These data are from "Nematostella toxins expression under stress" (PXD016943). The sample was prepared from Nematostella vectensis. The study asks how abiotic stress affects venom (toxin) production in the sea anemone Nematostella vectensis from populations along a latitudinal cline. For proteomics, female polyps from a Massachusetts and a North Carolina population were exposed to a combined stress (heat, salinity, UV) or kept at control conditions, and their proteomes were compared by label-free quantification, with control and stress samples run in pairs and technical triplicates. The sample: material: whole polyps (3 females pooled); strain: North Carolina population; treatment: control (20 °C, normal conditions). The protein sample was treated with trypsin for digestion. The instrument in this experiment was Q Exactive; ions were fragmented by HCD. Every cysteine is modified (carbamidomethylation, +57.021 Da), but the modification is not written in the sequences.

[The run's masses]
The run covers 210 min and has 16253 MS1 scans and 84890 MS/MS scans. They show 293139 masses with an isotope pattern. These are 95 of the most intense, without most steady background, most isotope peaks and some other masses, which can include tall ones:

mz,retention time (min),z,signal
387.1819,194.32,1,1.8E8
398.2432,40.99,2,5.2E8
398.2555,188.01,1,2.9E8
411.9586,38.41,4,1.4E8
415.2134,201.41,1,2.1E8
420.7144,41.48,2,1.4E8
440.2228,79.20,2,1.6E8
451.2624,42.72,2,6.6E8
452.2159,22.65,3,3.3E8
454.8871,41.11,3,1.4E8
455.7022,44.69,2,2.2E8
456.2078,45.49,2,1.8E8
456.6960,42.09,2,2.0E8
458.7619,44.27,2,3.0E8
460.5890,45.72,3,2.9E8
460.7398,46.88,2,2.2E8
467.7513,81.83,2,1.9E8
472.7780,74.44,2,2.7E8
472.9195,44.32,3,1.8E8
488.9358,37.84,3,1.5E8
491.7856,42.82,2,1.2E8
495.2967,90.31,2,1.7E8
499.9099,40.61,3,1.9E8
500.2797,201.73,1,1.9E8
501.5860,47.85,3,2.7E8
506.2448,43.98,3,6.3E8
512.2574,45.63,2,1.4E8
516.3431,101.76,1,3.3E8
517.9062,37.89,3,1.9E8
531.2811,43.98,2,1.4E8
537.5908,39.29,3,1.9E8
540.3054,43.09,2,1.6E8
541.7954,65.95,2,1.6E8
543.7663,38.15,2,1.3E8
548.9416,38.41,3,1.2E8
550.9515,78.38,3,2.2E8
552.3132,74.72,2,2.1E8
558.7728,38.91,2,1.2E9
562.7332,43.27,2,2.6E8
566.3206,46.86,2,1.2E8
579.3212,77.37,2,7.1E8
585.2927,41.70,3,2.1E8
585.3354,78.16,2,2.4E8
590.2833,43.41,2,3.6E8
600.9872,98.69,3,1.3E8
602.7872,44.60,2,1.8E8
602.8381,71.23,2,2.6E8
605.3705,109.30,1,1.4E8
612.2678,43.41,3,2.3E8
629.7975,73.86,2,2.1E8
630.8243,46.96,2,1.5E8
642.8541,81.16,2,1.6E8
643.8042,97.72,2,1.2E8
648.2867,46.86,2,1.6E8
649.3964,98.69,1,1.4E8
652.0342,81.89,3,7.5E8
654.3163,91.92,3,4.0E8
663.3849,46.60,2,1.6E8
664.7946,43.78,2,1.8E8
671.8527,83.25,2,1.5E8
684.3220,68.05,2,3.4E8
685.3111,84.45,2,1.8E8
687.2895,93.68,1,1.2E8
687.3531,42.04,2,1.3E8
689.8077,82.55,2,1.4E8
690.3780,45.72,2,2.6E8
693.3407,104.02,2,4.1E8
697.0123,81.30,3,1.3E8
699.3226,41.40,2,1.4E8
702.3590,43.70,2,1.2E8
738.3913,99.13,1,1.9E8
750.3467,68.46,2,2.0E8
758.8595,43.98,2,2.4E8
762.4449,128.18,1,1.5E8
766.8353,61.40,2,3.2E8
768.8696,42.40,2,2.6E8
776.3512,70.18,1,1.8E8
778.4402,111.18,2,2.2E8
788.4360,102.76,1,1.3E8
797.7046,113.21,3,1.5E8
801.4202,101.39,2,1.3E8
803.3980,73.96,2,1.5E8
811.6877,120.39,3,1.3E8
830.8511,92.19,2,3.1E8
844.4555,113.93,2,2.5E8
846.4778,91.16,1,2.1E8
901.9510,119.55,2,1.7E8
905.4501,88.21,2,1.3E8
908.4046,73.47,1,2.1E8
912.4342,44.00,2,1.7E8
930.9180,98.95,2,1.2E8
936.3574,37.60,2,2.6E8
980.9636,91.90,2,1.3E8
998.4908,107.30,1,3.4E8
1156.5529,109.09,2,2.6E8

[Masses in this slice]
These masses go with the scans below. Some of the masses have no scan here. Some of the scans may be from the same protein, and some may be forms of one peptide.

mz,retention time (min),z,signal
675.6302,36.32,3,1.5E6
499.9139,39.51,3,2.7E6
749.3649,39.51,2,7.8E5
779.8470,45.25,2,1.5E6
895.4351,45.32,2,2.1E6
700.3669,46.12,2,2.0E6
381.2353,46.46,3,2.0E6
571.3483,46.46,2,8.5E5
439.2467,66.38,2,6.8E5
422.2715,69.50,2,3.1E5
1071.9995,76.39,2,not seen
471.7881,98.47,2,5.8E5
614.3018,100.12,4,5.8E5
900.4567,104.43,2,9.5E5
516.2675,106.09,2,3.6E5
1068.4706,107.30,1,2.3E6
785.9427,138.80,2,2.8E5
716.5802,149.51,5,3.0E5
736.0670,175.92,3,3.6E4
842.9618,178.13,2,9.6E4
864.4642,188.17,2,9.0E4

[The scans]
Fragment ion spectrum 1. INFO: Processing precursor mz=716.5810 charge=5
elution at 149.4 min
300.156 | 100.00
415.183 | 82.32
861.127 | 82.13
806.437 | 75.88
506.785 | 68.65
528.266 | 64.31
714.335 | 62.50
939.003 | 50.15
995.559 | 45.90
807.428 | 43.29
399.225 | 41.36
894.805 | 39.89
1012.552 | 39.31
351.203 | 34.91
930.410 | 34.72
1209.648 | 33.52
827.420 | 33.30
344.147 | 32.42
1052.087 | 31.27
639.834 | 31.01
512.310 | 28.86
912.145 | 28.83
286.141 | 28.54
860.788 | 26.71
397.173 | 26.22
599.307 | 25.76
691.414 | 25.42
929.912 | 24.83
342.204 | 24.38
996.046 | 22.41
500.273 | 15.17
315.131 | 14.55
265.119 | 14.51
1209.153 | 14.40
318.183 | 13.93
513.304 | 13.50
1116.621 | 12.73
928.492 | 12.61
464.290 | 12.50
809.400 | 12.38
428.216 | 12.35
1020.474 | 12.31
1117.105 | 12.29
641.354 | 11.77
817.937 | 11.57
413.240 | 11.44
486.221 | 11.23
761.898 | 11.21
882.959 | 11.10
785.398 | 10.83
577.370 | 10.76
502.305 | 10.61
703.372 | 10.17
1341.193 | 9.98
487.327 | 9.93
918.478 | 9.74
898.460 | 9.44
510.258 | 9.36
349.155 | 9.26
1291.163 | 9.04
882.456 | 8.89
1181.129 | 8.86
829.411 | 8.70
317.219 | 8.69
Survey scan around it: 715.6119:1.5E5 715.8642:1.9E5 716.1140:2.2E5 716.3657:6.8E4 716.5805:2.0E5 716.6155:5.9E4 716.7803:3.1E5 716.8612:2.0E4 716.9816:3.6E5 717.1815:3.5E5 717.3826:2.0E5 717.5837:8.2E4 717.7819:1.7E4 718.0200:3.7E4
Best match: ADLDLADLATYGQELLLEIKDHEPHYQGIVAK, confident, 99%
Source protein: Calponin-homology (CH) domain-containing protein (NEMVEDRAFT_v1g211305, A7SF38)
Peak annotations:
- b3, 300.156
- b4, 415.183
- y21 3+, 806.437
- y9 2+, 506.785
- b5, 528.266
- b7, 714.335
- y16 2+, 939.003
- y17 2+, 995.559
- y9, 1012.552
- y21 2+ M+1, 1209.648
- b8, 827.420
- DLD internal, 344.147
- y18 2+, 1052.087
- y11 2+, 639.834
- y22 3+, 860.788
- b4-H2O, 397.173
- b6, 599.307
- LDL internal, 342.204
- a5, 500.273
- GQE internal, 315.131
- TY internal, 265.119
- y21 2+, 1209.153
- y19 2+, 1116.621
- b8-H2O, 809.400
- GQEL internal, 428.216
- y14 2+, 817.937
- LDLA internal, 413.240
- y15 2+ M+1, 882.959
- y23 2+, 1341.193
- y5, 487.327
- b9, 898.460
- b5-H2O, 510.258
- YGQ internal, 349.155
- y15 2+, 882.456
- y3, 317.219

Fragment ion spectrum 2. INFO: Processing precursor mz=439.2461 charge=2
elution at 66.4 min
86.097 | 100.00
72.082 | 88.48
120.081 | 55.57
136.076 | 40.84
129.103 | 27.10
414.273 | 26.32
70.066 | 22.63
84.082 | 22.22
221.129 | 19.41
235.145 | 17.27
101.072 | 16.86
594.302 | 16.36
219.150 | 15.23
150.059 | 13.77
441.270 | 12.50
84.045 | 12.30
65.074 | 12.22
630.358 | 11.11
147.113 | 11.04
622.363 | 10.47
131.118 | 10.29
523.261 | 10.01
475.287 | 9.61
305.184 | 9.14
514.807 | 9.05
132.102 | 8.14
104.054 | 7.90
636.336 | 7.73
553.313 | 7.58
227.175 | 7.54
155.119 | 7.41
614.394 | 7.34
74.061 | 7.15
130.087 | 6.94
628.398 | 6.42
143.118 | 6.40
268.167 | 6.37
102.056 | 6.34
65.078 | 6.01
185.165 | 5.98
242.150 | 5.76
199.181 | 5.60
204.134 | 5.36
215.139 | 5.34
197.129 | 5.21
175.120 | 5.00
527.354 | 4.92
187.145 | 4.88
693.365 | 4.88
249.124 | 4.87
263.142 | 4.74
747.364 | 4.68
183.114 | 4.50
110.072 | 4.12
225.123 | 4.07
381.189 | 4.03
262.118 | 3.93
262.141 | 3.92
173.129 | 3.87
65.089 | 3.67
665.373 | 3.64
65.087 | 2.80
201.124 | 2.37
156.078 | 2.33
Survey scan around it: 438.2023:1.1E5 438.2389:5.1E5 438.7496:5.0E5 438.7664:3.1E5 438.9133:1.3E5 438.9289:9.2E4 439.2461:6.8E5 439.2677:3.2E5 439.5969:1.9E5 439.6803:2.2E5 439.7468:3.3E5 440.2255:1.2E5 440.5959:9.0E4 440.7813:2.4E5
Best match: LQFNIDK, leaning, 75%
Source protein: Calponin-homology (CH) domain-containing protein (NEMVEDRAFT_v1g211305, A7SF38), if the peptide is right
Peak annotations:
- imm(L/I), 86.097
- imm(F), 120.081
- y1-H2O, 129.103
- imm(K-NH3), 84.082
- imm(Q), 101.072
- imm(Q-NH3), 84.045
- y1, 147.113
- y5, 636.336
- y1-NH3, 130.087
- b2, 242.150
- y6-NH3, 747.364
- b2-NH3, 225.123
- y2, 262.141

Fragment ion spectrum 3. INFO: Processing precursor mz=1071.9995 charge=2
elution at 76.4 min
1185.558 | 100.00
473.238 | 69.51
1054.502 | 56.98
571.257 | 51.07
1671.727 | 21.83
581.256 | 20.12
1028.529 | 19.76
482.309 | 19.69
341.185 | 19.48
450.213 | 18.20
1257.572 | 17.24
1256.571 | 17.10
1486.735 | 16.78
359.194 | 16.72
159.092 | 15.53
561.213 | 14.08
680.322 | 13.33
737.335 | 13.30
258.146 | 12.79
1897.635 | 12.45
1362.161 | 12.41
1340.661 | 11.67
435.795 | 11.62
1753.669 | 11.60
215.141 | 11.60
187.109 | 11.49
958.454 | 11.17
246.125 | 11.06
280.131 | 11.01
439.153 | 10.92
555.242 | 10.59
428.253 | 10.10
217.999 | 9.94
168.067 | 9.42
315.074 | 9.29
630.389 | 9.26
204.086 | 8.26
Best match: SVATLGDDQAPSEDLGNPNDK, fairly confident, 90%
Source protein: Calponin-homology (CH) domain-containing protein (NEMVEDRAFT_v1g211305, A7SF38)
Peak annotations:
- y4, 473.238
- y16, 1671.727
- b4-H2O, 341.185
- y12 M+1, 1257.572
- y12, 1256.571
- b4, 359.194
- b3, 258.146
- b2, 187.109
- b10, 958.454

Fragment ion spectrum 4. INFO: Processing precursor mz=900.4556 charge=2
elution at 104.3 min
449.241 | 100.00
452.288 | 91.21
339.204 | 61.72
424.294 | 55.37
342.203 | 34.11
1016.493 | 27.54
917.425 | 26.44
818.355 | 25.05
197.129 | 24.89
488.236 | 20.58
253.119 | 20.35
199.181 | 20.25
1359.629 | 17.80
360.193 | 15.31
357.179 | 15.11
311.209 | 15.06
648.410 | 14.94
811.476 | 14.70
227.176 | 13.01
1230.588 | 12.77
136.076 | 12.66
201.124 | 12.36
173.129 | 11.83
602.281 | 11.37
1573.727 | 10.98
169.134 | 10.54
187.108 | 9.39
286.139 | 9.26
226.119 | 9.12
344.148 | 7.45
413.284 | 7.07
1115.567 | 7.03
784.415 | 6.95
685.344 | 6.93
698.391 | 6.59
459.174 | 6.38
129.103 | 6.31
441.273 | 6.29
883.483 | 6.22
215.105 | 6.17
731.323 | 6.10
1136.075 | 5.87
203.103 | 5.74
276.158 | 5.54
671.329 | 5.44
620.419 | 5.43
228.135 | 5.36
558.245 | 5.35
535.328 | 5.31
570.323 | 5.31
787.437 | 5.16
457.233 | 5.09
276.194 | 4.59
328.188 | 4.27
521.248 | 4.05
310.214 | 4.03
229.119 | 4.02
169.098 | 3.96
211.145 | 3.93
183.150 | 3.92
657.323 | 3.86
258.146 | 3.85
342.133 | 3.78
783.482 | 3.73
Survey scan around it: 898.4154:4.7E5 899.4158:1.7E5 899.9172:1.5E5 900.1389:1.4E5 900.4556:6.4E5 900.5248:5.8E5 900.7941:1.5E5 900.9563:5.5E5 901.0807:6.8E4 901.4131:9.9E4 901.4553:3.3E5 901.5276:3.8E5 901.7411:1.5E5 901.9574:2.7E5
Best match: LLDVEDVVVSENPDEK, confident, 99%
Source protein: Calponin-homology (CH) domain-containing protein (NEMVEDRAFT_v1g211305, A7SF38)
Peak annotations:
- b3, 342.203
- y9, 1016.493
- y8, 917.425
- y7, 818.355
- y4, 488.236
- a2, 199.181
- y12, 1359.629
- b2, 227.176
- y11, 1230.588
- y5, 602.281
- y14, 1573.727
- DVE internal, 344.148
- y10, 1115.567
- b7, 784.415
- b6, 685.344
- DVED internal, 459.174
- y1-H2O, 129.103
- b4, 441.273
- b8, 883.483
- y6, 731.323
- y2, 276.158
- LDVE internal, 457.233
- LDV internal, 328.188
- y2-H2O, 258.146
- PDE internal, 342.133

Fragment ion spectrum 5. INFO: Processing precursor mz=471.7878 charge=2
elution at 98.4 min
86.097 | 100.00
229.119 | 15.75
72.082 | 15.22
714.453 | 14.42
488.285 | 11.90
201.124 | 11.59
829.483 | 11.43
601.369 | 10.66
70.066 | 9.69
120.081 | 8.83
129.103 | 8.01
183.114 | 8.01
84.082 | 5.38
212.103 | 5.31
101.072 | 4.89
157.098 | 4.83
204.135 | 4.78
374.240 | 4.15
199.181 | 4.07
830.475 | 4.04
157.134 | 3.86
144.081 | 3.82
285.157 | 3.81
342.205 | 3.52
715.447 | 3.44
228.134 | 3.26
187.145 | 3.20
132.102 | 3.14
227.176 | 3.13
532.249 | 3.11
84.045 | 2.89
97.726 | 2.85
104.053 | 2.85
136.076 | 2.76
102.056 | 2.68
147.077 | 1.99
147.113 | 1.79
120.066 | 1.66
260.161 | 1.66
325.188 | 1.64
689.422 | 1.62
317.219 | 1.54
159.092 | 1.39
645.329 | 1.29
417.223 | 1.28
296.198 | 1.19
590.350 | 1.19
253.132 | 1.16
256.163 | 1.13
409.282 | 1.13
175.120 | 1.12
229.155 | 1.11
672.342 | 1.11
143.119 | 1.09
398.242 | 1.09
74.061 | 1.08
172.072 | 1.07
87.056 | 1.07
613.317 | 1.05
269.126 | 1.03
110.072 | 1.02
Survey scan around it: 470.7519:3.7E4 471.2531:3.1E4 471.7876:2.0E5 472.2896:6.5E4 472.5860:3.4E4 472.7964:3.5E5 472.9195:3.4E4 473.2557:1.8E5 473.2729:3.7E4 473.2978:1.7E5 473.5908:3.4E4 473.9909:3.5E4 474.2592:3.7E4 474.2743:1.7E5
Best match: LDLLNGLGK, confident, 99%
Source protein: Calponin-homology (CH) domain-containing protein (NEMVEDRAFT_v1g211305, A7SF38)
Peak annotations:
- imm(L/I), 86.097
- b2, 229.119
- y7, 714.453
- y5, 488.285
- a2, 201.124
- y8, 829.483
- y6, 601.369
- y1-H2O, 129.103
- imm(K-NH3), 84.082
- y2, 204.135
- y4, 374.240
- LL-CO internal, 199.181
- LNG internal, 285.157
- b3, 342.205
- LN internal, 228.134
- LL internal, 227.176
- y1, 147.113
- y3, 317.219
- LLNG internal, 398.242
- NG internal, 172.072
- imm(N), 87.056

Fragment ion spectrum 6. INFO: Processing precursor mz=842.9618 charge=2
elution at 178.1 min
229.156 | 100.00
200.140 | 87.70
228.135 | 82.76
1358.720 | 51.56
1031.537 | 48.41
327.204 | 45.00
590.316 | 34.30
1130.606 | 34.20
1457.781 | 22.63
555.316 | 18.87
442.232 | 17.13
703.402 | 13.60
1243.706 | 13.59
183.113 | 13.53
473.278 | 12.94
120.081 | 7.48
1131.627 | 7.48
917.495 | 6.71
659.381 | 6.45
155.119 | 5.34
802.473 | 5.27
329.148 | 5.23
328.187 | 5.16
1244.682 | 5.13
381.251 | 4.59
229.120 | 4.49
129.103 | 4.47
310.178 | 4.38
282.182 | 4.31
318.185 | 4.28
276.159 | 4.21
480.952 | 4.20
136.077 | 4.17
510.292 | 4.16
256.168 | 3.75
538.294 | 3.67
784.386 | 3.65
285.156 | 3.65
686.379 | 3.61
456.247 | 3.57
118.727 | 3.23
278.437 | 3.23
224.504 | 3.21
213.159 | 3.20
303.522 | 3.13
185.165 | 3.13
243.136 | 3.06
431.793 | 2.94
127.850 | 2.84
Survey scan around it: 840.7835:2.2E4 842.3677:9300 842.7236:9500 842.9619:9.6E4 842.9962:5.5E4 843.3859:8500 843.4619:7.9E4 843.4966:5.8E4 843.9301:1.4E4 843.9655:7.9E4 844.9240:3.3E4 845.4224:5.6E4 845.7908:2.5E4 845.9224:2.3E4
Best match: NLVDLVNDVISNLEK, confident, 99%
Source protein: Calponin-homology (CH) domain-containing protein (NEMVEDRAFT_v1g211305, A7SF38)
Peak annotations:
- a2, 200.140
- b2, 228.135
- y12, 1358.720
- y9, 1031.537
- b3, 327.204
- y5, 590.316
- y10, 1130.606
- y13, 1457.781
- b5, 555.316
- b4, 442.232
- y6, 703.402
- y11, 1243.706
- y8, 917.495
- y7, 802.473
- VND internal, 329.148
- LVD internal, 328.187
- DL internal, 229.120
- y1-H2O, 129.103
- b3-NH3, 310.178
- y2, 276.159
- b5-NH3, 538.294
- y6-NH3, 686.379
- LV internal, 213.159
- LV-CO internal, 185.165
- LE internal, 243.136

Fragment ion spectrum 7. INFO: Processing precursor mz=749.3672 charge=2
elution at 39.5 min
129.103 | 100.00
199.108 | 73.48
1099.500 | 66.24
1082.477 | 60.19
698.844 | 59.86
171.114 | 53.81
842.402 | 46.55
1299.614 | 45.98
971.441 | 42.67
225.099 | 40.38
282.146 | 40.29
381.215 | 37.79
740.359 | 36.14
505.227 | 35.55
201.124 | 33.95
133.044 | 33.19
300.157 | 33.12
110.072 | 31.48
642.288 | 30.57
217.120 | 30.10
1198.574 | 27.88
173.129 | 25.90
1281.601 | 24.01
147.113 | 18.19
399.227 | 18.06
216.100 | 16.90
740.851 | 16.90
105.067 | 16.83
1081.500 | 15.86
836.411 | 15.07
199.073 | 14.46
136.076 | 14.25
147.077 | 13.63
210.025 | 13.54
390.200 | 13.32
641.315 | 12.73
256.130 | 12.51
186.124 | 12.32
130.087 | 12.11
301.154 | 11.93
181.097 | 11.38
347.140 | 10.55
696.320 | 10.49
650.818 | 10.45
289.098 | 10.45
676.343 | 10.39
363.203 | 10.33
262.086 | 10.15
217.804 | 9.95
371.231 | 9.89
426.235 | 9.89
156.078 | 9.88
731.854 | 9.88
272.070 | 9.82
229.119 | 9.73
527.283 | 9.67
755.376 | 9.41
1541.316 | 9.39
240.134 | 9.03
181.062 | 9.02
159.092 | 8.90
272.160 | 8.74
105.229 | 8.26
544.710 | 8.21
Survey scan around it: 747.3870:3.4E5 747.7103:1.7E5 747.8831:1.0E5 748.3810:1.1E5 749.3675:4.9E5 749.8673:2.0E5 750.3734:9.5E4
Best match: TPTVQESLHDNEK, confident, 99%
Source protein: Calponin-homology (CH) domain-containing protein (NEMVEDRAFT_v1g211305, A7SF38)
Peak annotations:
- y1-H2O, 129.103
- b2, 199.108
- y9, 1099.500
- y9-NH3, 1082.477
- y12 2+, 698.844
- a2, 171.114
- y7, 842.402
- y11, 1299.614
- y8, 971.441
- b3-H2O, 282.146
- b4-H2O, 381.215
- p-H2O 2+, 740.359
- y4, 505.227
- TV internal, 201.124
- b3, 300.157
- imm(H), 110.072
- y5, 642.288
- y10, 1198.574
- TV-CO internal, 173.129
- y11-H2O, 1281.601
- y1, 147.113
- b4, 399.227
- p-NH3 2+, 740.851
- y9-H2O, 1081.500
- y3, 390.200
- y11-H2O 2+, 641.315
- y1-NH3, 130.087
- b2-H2O, 181.097
- a4, 371.231
- PTVQ internal, 426.235
- b5, 527.283
- y6, 755.376
- a3, 272.160

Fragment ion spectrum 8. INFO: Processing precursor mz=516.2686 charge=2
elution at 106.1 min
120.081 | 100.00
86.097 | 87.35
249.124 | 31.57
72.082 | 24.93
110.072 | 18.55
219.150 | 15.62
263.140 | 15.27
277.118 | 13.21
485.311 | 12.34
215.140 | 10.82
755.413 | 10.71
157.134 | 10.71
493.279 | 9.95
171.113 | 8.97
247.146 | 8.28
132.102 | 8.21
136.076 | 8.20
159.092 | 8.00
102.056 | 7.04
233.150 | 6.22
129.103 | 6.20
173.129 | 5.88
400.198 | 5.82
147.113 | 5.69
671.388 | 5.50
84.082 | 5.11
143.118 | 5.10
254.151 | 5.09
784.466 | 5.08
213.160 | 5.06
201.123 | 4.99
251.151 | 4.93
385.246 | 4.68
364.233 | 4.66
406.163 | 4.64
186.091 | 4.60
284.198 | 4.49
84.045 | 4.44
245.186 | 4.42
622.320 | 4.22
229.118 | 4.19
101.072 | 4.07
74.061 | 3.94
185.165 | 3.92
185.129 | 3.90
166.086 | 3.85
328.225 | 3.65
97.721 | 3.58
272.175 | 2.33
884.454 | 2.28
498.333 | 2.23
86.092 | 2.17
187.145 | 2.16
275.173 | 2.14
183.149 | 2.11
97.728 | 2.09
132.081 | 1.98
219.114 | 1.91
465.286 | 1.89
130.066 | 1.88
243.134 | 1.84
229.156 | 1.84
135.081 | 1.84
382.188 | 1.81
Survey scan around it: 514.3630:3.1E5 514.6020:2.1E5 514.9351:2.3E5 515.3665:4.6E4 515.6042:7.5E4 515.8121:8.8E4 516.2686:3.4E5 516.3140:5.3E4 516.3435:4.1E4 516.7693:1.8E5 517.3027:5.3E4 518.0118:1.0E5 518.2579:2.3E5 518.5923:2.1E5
Best match: FEELLHPF, leaning, 80%
Source protein: Calponin-homology (CH) domain-containing protein (NEMVEDRAFT_v1g211305, A7SF38), if the peptide is right
Peak annotations:
- imm(F), 120.081
- imm(L/I), 86.097
- a2, 249.124
- imm(H), 110.072
- y2, 263.140
- b2, 277.118
- EL-CO internal, 215.140
- y6, 755.413
- ELLH internal, 493.279
- imm(E), 102.056
- y3, 400.198
- LH internal, 251.151
- LLH internal, 364.233
- b3, 406.163
- imm(E-H2O), 84.045
- y1, 166.086
- y7, 884.454
- EL internal, 243.134
- y3-H2O, 382.188

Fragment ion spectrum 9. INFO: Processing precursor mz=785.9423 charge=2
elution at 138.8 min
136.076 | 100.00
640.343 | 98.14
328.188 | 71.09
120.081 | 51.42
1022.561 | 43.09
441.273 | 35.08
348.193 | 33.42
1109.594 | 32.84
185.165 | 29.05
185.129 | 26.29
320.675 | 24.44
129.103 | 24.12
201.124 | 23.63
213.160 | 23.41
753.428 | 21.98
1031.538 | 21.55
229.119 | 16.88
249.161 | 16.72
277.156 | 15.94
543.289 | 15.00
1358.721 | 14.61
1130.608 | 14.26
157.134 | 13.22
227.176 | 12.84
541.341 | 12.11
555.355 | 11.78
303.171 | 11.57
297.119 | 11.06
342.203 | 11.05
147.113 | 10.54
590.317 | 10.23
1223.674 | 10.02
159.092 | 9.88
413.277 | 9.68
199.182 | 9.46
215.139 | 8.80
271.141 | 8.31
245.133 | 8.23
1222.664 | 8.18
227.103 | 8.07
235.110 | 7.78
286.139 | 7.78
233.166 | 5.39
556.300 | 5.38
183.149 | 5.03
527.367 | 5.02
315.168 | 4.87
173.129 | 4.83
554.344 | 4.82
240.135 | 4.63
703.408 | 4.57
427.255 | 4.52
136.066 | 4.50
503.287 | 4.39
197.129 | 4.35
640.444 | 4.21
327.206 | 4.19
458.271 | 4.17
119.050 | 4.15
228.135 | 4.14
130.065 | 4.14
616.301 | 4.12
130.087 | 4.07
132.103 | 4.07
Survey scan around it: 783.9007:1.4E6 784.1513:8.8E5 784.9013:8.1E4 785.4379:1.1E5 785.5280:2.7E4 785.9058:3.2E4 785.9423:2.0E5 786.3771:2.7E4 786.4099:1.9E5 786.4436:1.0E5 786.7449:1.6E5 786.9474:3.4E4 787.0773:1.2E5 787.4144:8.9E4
Against scan 6, the neutral mass is about 114.04 Da lighter. The peaks in common include scan 6's y5, y6, y9, y10 and y12. Shifted by that mass: that scan's b3 to 213.160 (b2 here), b4 to 328.188 (b3 here), b5 to 441.273 (b4 here).
Best match: LVDLVNDVISNLEK, confident, 99%
Source protein: Calponin-homology (CH) domain-containing protein (NEMVEDRAFT_v1g211305, A7SF38)
Peak annotations:
- b3, 328.188
- b4, 441.273
- a2, 185.165
- y1-H2O, 129.103
- b2, 213.160
- y9, 1031.538
- y12, 1358.721
- y10, 1130.608
- y1, 147.113
- y5, 590.317
- a4, 413.277
- ISN internal, 315.168
- y6, 703.408
- VDLV internal, 427.255
- y4, 503.287
- LVN internal, 327.206
- y1-NH3, 130.087

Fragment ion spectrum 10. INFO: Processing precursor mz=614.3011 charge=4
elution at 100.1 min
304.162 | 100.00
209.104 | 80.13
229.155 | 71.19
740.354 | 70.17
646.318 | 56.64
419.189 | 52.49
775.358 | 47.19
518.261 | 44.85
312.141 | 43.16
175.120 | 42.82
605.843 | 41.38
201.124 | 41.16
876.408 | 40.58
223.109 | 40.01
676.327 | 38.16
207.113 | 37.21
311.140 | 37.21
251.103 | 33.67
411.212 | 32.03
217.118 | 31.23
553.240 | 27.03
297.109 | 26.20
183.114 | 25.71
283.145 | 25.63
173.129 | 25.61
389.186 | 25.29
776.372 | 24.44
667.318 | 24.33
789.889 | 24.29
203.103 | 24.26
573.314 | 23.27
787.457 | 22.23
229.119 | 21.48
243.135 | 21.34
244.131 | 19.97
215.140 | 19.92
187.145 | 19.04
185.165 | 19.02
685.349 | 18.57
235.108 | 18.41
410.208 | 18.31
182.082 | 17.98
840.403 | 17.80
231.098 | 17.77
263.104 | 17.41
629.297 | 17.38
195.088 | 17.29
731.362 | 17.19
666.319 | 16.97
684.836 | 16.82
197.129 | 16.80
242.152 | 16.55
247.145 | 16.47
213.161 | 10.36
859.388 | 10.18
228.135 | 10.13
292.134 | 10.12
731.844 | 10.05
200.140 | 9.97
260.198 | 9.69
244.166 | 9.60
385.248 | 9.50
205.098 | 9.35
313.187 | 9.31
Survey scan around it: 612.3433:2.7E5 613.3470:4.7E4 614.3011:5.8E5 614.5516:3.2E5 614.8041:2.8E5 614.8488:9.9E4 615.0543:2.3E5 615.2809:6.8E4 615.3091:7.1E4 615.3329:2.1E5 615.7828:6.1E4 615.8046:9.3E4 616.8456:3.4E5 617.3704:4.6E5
Best match: AHTQDLLDRWDQVTEQVDER, confident, 99%
Source protein: Calponin-homology (CH) domain-containing protein (NEMVEDRAFT_v1g211305, A7SF38)
Peak annotations:
- y2, 304.162
- b2, 209.104
- b12 2+, 740.354
- y5, 646.318
- y3, 419.189
- y6, 775.358
- y4, 518.261
- y1, 175.120
- VT internal, 201.124
- y7, 876.408
- b11 2+, 676.327
- b5, 553.240
- VT-H2O internal, 183.114
- VT-CO internal, 173.129
- b11-H2O 2+, 667.318
- b13 2+, 789.889
- TE-CO internal, 203.103
- DL internal, 229.119
- b14 2+, 840.403
- TE internal, 231.098
- y5-NH3, 629.297
- b6, 666.319
- y7-NH3, 859.388
- QV internal, 228.135
- b12-NH3 2+, 731.844
- QV-CO internal, 200.140

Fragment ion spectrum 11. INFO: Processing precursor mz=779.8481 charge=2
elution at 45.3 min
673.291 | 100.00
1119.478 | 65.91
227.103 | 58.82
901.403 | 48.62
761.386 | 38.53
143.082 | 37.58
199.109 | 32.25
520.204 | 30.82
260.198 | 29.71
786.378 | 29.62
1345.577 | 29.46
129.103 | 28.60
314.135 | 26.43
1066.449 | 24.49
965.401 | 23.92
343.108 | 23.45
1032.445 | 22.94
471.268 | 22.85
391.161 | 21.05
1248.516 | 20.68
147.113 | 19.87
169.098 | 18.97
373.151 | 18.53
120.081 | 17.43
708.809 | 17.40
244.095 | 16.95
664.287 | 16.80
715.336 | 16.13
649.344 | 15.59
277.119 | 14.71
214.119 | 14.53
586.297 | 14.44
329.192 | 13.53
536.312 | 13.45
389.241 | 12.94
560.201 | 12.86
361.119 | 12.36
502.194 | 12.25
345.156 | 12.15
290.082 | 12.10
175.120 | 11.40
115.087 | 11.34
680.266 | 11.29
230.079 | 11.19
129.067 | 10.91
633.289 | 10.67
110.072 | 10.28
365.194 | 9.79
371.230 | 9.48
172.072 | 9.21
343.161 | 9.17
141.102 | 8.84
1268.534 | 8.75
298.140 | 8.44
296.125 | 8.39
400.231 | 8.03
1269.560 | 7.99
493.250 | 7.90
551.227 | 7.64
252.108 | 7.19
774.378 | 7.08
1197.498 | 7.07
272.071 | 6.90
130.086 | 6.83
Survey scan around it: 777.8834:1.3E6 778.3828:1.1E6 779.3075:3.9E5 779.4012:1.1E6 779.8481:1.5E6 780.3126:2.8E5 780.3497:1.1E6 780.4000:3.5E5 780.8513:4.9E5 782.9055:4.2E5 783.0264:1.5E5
Best match: AAAPESMDAEDAAGPR, confident, 99%
Source protein: Calponin-homology (CH) domain-containing protein (NEMVEDRAFT_v1g211305, A7SF38)
Peak annotations:
- y13 2+, 673.291
- y11, 1119.478
- PE internal, 227.103
- y9, 901.403
- b2, 143.082
- PE-CO internal, 199.109
- y8, 786.378
- y13, 1345.577
- PES internal, 314.135
- y10, 1032.445
- y5, 471.268
- y12, 1248.516
- AP internal, 169.098
- y14 2+, 708.809
- y13-H2O 2+, 664.287
- y7, 715.336
- b3, 214.119
- y6, 586.297
- y3, 329.192
- PESMD internal, 560.201
- y1, 175.120
- a2, 115.087
- AG internal, 129.067
- AP-CO internal, 141.102
- APE internal, 298.140
- PES-H2O internal, 296.125
- y4, 400.231

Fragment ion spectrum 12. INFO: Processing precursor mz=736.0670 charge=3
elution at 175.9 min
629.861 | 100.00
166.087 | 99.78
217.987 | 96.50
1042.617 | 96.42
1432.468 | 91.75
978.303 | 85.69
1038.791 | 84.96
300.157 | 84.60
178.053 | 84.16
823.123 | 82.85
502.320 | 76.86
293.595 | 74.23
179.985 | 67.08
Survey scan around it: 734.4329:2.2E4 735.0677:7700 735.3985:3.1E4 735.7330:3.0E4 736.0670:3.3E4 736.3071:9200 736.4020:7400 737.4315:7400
Best match: ADLDLADLATYGQELLLEIK as its M+2 isotope, tentative, 60%
Source protein: Calponin-homology (CH) domain-containing protein (NEMVEDRAFT_v1g211305, A7SF38), if the peptide is right
Peak annotations:
- y9, 1042.617
- b3, 300.157
- y4, 502.320

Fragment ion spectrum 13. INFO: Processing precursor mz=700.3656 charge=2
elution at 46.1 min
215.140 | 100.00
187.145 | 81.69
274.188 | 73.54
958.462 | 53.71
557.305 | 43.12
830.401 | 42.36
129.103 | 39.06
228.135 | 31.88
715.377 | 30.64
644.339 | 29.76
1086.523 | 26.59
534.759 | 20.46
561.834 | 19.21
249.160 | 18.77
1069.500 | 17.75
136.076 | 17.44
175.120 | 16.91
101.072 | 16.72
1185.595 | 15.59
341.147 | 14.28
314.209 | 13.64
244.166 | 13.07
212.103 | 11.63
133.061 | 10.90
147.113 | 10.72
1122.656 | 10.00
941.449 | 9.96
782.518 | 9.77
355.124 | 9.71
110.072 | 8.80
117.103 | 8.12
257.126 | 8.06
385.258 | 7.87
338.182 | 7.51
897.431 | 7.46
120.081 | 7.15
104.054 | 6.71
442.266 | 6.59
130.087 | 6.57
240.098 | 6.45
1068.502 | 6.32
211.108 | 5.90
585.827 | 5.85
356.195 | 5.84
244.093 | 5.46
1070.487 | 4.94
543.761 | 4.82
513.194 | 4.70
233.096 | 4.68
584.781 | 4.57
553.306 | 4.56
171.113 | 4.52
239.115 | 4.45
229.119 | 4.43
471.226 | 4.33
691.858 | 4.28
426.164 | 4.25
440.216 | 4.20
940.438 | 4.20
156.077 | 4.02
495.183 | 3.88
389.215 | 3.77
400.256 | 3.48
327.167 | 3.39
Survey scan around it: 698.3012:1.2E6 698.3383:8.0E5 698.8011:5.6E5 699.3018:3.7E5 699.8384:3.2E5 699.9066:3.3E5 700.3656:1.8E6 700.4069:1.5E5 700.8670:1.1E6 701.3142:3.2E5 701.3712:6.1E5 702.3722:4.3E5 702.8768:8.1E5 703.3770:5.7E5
Best match: TLVQQDASPADVR, confident, 99%
Source protein: Calponin-homology (CH) domain-containing protein (NEMVEDRAFT_v1g211305, A7SF38)
Peak annotations:
- b2, 215.140
- a2, 187.145
- y2, 274.188
- y9, 958.462
- y5, 557.305
- y8, 830.401
- VQ internal, 228.135
- y7, 715.377
- y6, 644.339
- y10, 1086.523
- y10-H2O 2+, 534.759
- y10-NH3, 1069.500
- y1, 175.120
- imm(Q), 101.072
- y11, 1185.595
- b3, 314.209
- QQ internal, 257.126
- b4, 442.266
- y10-H2O, 1068.502
- VQQ internal, 356.195
- QD internal, 244.093
- y10 2+, 543.761
- y11-NH3 2+, 584.781
- b5-NH3, 553.306
- y9-NH3 2+, 471.226
- p-NH3 2+, 691.858
- y3, 389.215
- ASPA internal, 327.167

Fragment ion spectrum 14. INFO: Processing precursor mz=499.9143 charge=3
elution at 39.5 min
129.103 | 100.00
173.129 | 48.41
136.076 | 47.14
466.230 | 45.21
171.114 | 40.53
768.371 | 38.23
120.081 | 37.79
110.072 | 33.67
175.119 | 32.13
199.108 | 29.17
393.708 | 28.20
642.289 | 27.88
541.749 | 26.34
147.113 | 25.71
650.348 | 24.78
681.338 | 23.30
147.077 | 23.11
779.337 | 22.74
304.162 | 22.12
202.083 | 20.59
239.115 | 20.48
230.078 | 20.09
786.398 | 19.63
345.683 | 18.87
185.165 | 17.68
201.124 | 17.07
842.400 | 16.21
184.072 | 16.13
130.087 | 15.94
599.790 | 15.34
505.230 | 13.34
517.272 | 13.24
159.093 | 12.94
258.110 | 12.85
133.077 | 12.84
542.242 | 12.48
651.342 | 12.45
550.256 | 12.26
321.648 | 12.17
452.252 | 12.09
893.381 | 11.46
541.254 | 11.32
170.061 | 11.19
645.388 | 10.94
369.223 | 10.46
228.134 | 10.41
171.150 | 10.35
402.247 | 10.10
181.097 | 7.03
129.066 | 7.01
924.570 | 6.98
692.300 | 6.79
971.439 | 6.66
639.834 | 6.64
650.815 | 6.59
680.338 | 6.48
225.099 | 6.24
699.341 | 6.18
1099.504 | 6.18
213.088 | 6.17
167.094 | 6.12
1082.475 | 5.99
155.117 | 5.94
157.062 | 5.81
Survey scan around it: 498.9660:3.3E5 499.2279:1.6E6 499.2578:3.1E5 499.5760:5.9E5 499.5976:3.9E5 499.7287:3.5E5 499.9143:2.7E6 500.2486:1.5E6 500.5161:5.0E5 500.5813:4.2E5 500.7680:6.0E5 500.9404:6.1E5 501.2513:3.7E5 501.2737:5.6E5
Same neutral mass as scan 7, at another charge and at about the same time. Shared peaks include scan 7's b2, y1, y4, y5, y7, y8 and y9.
Best match: TPTVQESLHDNEK, confident, 99%
Source protein: Calponin-homology (CH) domain-containing protein (NEMVEDRAFT_v1g211305, A7SF38)
Peak annotations:
- y1-H2O, 129.103
- y12 3+, 466.230
- a2, 171.114
- imm(H), 110.072
- b2, 199.108
- y5, 642.289
- y9-NH3 2+, 541.749
- y1, 147.113
- y7, 842.400
- y1-NH3, 130.087
- y10 2+, 599.790
- y4, 505.230
- y9 2+, 550.256
- y5 2+, 321.648
- y9-H2O 2+, 541.254
- b2-H2O, 181.097
- y8, 971.439
- y9, 1099.504
- y9-NH3, 1082.475

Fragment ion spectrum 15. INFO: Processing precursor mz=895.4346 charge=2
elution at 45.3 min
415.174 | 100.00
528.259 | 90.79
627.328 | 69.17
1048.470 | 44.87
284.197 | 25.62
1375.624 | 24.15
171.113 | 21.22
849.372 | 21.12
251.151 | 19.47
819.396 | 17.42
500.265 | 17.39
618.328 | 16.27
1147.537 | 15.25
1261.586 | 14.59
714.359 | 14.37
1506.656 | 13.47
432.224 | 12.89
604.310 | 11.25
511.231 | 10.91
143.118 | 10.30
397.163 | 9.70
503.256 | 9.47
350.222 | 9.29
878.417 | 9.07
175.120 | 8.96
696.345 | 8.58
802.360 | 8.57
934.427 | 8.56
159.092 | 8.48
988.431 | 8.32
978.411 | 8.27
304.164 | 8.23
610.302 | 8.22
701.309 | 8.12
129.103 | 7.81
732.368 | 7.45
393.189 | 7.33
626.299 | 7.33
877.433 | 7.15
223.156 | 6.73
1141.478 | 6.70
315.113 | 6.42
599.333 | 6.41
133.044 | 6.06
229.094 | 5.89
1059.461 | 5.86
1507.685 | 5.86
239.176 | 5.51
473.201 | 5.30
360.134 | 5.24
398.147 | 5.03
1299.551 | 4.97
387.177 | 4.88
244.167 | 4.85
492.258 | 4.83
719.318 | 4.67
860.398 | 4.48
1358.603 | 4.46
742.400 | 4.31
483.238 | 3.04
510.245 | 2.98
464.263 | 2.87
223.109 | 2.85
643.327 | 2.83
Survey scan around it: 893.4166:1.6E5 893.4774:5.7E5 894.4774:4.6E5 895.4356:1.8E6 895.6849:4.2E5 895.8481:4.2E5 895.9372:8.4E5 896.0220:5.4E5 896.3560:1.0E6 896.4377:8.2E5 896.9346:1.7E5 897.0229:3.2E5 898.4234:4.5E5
Best match: AVIMNNVNDSQTAQER, confident, 99%
Source protein: Calponin-homology (CH) domain-containing protein (NEMVEDRAFT_v1g211305, A7SF38)
Peak annotations:
- y9, 1048.470
- b3, 284.197
- y12, 1375.624
- b2, 171.113
- y7, 819.396
- y10, 1147.537
- y11, 1261.586
- y6-H2O, 714.359
- y13, 1506.656
- y3, 432.224
- y5, 604.310
- a2, 143.118
- y4, 503.256
- y1, 175.120
- y8, 934.427
- y2, 304.164
- y6, 732.368
- b6-NH3, 626.299
- MNN internal, 360.134
- y12-NH3, 1358.603
- b7, 742.400
- b6, 643.327

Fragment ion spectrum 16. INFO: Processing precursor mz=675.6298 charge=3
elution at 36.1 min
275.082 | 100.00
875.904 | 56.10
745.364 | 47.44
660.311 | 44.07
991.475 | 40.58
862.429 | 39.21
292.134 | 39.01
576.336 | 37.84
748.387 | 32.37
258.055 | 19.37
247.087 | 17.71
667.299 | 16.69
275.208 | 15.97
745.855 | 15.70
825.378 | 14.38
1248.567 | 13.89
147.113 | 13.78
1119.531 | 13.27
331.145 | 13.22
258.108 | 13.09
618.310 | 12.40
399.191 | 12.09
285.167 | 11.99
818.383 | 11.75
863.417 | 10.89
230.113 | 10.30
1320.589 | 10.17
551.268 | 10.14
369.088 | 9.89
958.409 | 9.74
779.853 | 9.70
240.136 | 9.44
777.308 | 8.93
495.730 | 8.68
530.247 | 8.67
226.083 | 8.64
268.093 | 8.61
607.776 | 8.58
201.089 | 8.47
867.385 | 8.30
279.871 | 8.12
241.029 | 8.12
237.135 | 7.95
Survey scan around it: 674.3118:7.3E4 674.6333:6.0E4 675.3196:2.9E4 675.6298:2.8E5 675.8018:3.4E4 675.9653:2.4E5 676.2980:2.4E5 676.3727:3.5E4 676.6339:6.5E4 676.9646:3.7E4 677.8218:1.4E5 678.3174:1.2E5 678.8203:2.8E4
Best match: NCTCGLAEQENGDATEKK, confident, 99%
Source protein: Anamorsin homolog (v1g167244, A7S710)
Peak annotations:
- b2, 275.082
- y16 2+, 875.904
- y14 2+, 745.364
- y12 2+, 660.311
- y9, 991.475
- y8, 862.429
- y5, 576.336
- y7, 748.387
- b2-NH3, 258.055
- a2, 247.087
- y2, 275.208
- y15 2+, 825.378
- y11, 1248.567
- y1, 147.113
- y10, 1119.531
- CGL internal, 331.145
- EQ internal, 258.108
- EQ-CO internal, 230.113
- y10-H2O 2+, 551.268
- b7, 777.308
- AE internal, 201.089
- y16-NH3 2+, 867.385

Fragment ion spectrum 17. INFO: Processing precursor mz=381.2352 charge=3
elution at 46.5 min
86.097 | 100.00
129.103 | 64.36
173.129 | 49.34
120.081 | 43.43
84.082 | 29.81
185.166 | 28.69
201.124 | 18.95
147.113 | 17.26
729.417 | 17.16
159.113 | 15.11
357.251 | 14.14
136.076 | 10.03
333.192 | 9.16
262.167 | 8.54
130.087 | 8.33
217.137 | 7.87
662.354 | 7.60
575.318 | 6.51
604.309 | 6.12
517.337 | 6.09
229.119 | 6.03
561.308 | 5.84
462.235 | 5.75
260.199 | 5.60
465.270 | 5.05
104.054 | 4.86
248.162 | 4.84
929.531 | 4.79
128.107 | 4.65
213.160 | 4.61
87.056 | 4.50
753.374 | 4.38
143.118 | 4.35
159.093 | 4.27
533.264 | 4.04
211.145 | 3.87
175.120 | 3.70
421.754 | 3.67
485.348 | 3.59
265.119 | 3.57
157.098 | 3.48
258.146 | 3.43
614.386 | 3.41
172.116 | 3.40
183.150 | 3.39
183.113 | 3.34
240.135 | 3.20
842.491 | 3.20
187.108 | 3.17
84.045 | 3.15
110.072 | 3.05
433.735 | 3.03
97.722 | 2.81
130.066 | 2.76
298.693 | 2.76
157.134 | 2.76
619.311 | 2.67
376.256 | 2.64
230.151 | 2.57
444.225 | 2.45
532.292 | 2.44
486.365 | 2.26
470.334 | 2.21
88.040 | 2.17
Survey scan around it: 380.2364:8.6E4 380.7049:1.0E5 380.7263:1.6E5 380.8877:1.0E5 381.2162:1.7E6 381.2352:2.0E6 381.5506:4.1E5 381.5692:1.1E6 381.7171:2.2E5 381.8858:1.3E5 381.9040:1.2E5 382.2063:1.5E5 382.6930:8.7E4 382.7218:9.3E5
Best match: VISLDEKPLK, confident, 99%
Source protein: Calponin-homology (CH) domain-containing protein (NEMVEDRAFT_v1g211305, A7SF38)
Peak annotations:
- imm(L/I), 86.097
- y1-H2O, 129.103
- imm(K-NH3), 84.082
- a2, 185.166
- y1, 147.113
- y6, 729.417
- y3, 357.251
- y1-NH3, 130.087
- y2, 260.199
- y8 2+, 465.270
- y8, 929.531
- b2, 213.160
- y7 2+, 421.754
- y4, 485.348
- y5, 614.386
- y7, 842.491
- imm(E-H2O), 84.045
- y5-H2O 2+, 298.693
- imm(D), 88.040

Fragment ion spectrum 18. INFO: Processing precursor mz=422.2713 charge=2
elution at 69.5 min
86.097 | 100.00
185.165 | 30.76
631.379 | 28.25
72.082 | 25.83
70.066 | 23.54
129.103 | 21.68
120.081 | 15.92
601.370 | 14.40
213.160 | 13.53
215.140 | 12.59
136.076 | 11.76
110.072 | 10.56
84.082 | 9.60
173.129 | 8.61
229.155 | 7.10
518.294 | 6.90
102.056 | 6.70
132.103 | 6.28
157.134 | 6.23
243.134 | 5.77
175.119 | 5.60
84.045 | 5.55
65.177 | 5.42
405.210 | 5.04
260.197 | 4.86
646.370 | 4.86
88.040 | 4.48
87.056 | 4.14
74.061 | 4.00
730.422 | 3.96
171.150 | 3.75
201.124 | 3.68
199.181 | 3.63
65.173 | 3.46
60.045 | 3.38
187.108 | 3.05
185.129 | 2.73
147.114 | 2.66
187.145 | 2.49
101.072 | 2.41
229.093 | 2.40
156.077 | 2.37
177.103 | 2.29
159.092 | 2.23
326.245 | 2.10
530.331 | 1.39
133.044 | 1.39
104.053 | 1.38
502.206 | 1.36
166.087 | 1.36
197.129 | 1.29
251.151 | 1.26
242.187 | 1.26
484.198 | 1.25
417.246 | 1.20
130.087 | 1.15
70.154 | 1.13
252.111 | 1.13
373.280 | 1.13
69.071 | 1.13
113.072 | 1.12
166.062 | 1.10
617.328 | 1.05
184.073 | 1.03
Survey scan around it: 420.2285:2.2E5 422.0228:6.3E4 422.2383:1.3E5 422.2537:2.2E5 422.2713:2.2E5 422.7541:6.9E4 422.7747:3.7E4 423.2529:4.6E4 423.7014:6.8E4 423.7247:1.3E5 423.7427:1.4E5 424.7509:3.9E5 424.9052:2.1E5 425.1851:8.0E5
Best match: LVLLTER, leaning, 75%; IVILETR, doubtful, 10%
Different peptides fit this precursor.
Source protein: Calponin-homology (CH) domain-containing protein (NEMVEDRAFT_v1g211305, A7SF38), if the peptide is right
Peak annotations for the first candidate:
- imm(L/I), 86.097
- a2, 185.165
- y5, 631.379
- imm(V), 72.082
- b2, 213.160
- LT internal, 215.140
- y4, 518.294
- imm(E), 102.056
- y1, 175.119
- imm(E-H2O), 84.045
- y3, 405.210
- imm(T), 74.061
- LT-CO internal, 187.145
- b3, 326.245
- LT-H2O internal, 197.129

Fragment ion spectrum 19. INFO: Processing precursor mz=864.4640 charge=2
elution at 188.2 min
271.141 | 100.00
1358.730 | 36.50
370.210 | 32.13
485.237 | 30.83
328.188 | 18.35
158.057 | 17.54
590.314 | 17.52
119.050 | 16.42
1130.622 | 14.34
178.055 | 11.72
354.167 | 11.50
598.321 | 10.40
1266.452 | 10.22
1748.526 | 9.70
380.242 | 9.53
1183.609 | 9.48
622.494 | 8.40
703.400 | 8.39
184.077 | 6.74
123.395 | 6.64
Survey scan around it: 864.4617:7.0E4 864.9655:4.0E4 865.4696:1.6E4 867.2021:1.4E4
Relative to scan 6, the neutral mass is about 43.00 Da heavier. Shared peaks include that scan's y5, y6 and y12. Shifted by that mass: that scan's b2 to 271.141, b3 to 370.210, b4 to 485.237, b5 to 598.321.
Best match: [Carbamyl]-NLVDLVNDVISNLEK, fairly confident, 90%
Source protein: Calponin-homology (CH) domain-containing protein (NEMVEDRAFT_v1g211305, A7SF38)
Peak annotations:
- b2, 271.141
- y12, 1358.730
- b3, 370.210
- b4, 485.237
- LVD internal, 328.188
- b1, 158.057
- y5, 590.314
- b5, 598.321
- y6, 703.400

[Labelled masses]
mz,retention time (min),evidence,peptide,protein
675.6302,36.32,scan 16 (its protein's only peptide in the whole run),NCTCGLAEQENGDATEKK,v1g167244 (rests on one peptide)
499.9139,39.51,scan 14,TPTVQESLHDNEK,Calponin-homology (CH) domain-containing protein (A7SF38)
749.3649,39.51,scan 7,TPTVQESLHDNEK,Calponin-homology (CH) domain-containing protein (A7SF38)
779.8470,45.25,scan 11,AAAPESMDAEDAAGPR,Calponin-homology (CH) domain-containing protein (A7SF38)
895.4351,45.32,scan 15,AVIMNNVNDSQTAQER,Calponin-homology (CH) domain-containing protein (A7SF38)
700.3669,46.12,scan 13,TLVQQDASPADVR,Calponin-homology (CH) domain-containing protein (A7SF38)
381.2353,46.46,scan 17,VISLDEKPLK,Calponin-homology (CH) domain-containing protein (A7SF38)
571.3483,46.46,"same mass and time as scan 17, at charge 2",VISLDEKPLK,Calponin-homology (CH) domain-containing protein (A7SF38)
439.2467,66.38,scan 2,LQFNIDK (uncertain),"Calponin-homology (CH) domain-containing protein (A7SF38), if the peptide is right"
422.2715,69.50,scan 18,LVLLTER (uncertain),"Calponin-homology (CH) domain-containing protein (A7SF38), if the peptide is right"
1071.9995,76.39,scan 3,SVATLGDDQAPSEDLGNPNDK,Calponin-homology (CH) domain-containing protein (A7SF38)
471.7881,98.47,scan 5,LDLLNGLGK,Calponin-homology (CH) domain-containing protein (A7SF38)
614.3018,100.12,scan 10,AHTQDLLDRWDQVTEQVDER,Calponin-homology (CH) domain-containing protein (A7SF38)
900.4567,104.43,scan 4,LLDVEDVVVSENPDEK,Calponin-homology (CH) domain-containing protein (A7SF38)
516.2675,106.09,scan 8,FEELLHPF (uncertain),"Calponin-homology (CH) domain-containing protein (A7SF38), if the peptide is right"
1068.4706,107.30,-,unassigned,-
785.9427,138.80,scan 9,LVDLVNDVISNLEK,Calponin-homology (CH) domain-containing protein (A7SF38)
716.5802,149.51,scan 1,ADLDLADLATYGQELLLEIKDHEPHYQGIVAK,Calponin-homology (CH) domain-containing protein (A7SF38)
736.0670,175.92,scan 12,ADLDLADLATYGQELLLEIK as its M+2 isotope (uncertain),"Calponin-homology (CH) domain-containing protein (A7SF38), if the peptide is right"
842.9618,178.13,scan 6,NLVDLVNDVISNLEK,Calponin-homology (CH) domain-containing protein (A7SF38)
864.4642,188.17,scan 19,[Carbamyl]-NLVDLVNDVISNLEK,Calponin-homology (CH) domain-containing protein (A7SF38)

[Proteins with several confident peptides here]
- Scans 1, 3, 4, 5, 6, 7, 9, 10, 11, 13, 14, 15, 17 and 19: 12 peptides of Calponin-homology (CH) domain-containing protein (NEMVEDRAFT_v1g211305, A7SF38). These scans cover residues 233-248, 264-276, 289-303, 522-537, 754-785, 1385-1404, 1585-1597, 1700-1715, 1757-1777, 2172-2180 and 2766-2775 of its 3031 residues. Scans 2, 8, 12 and 18 may belong here too.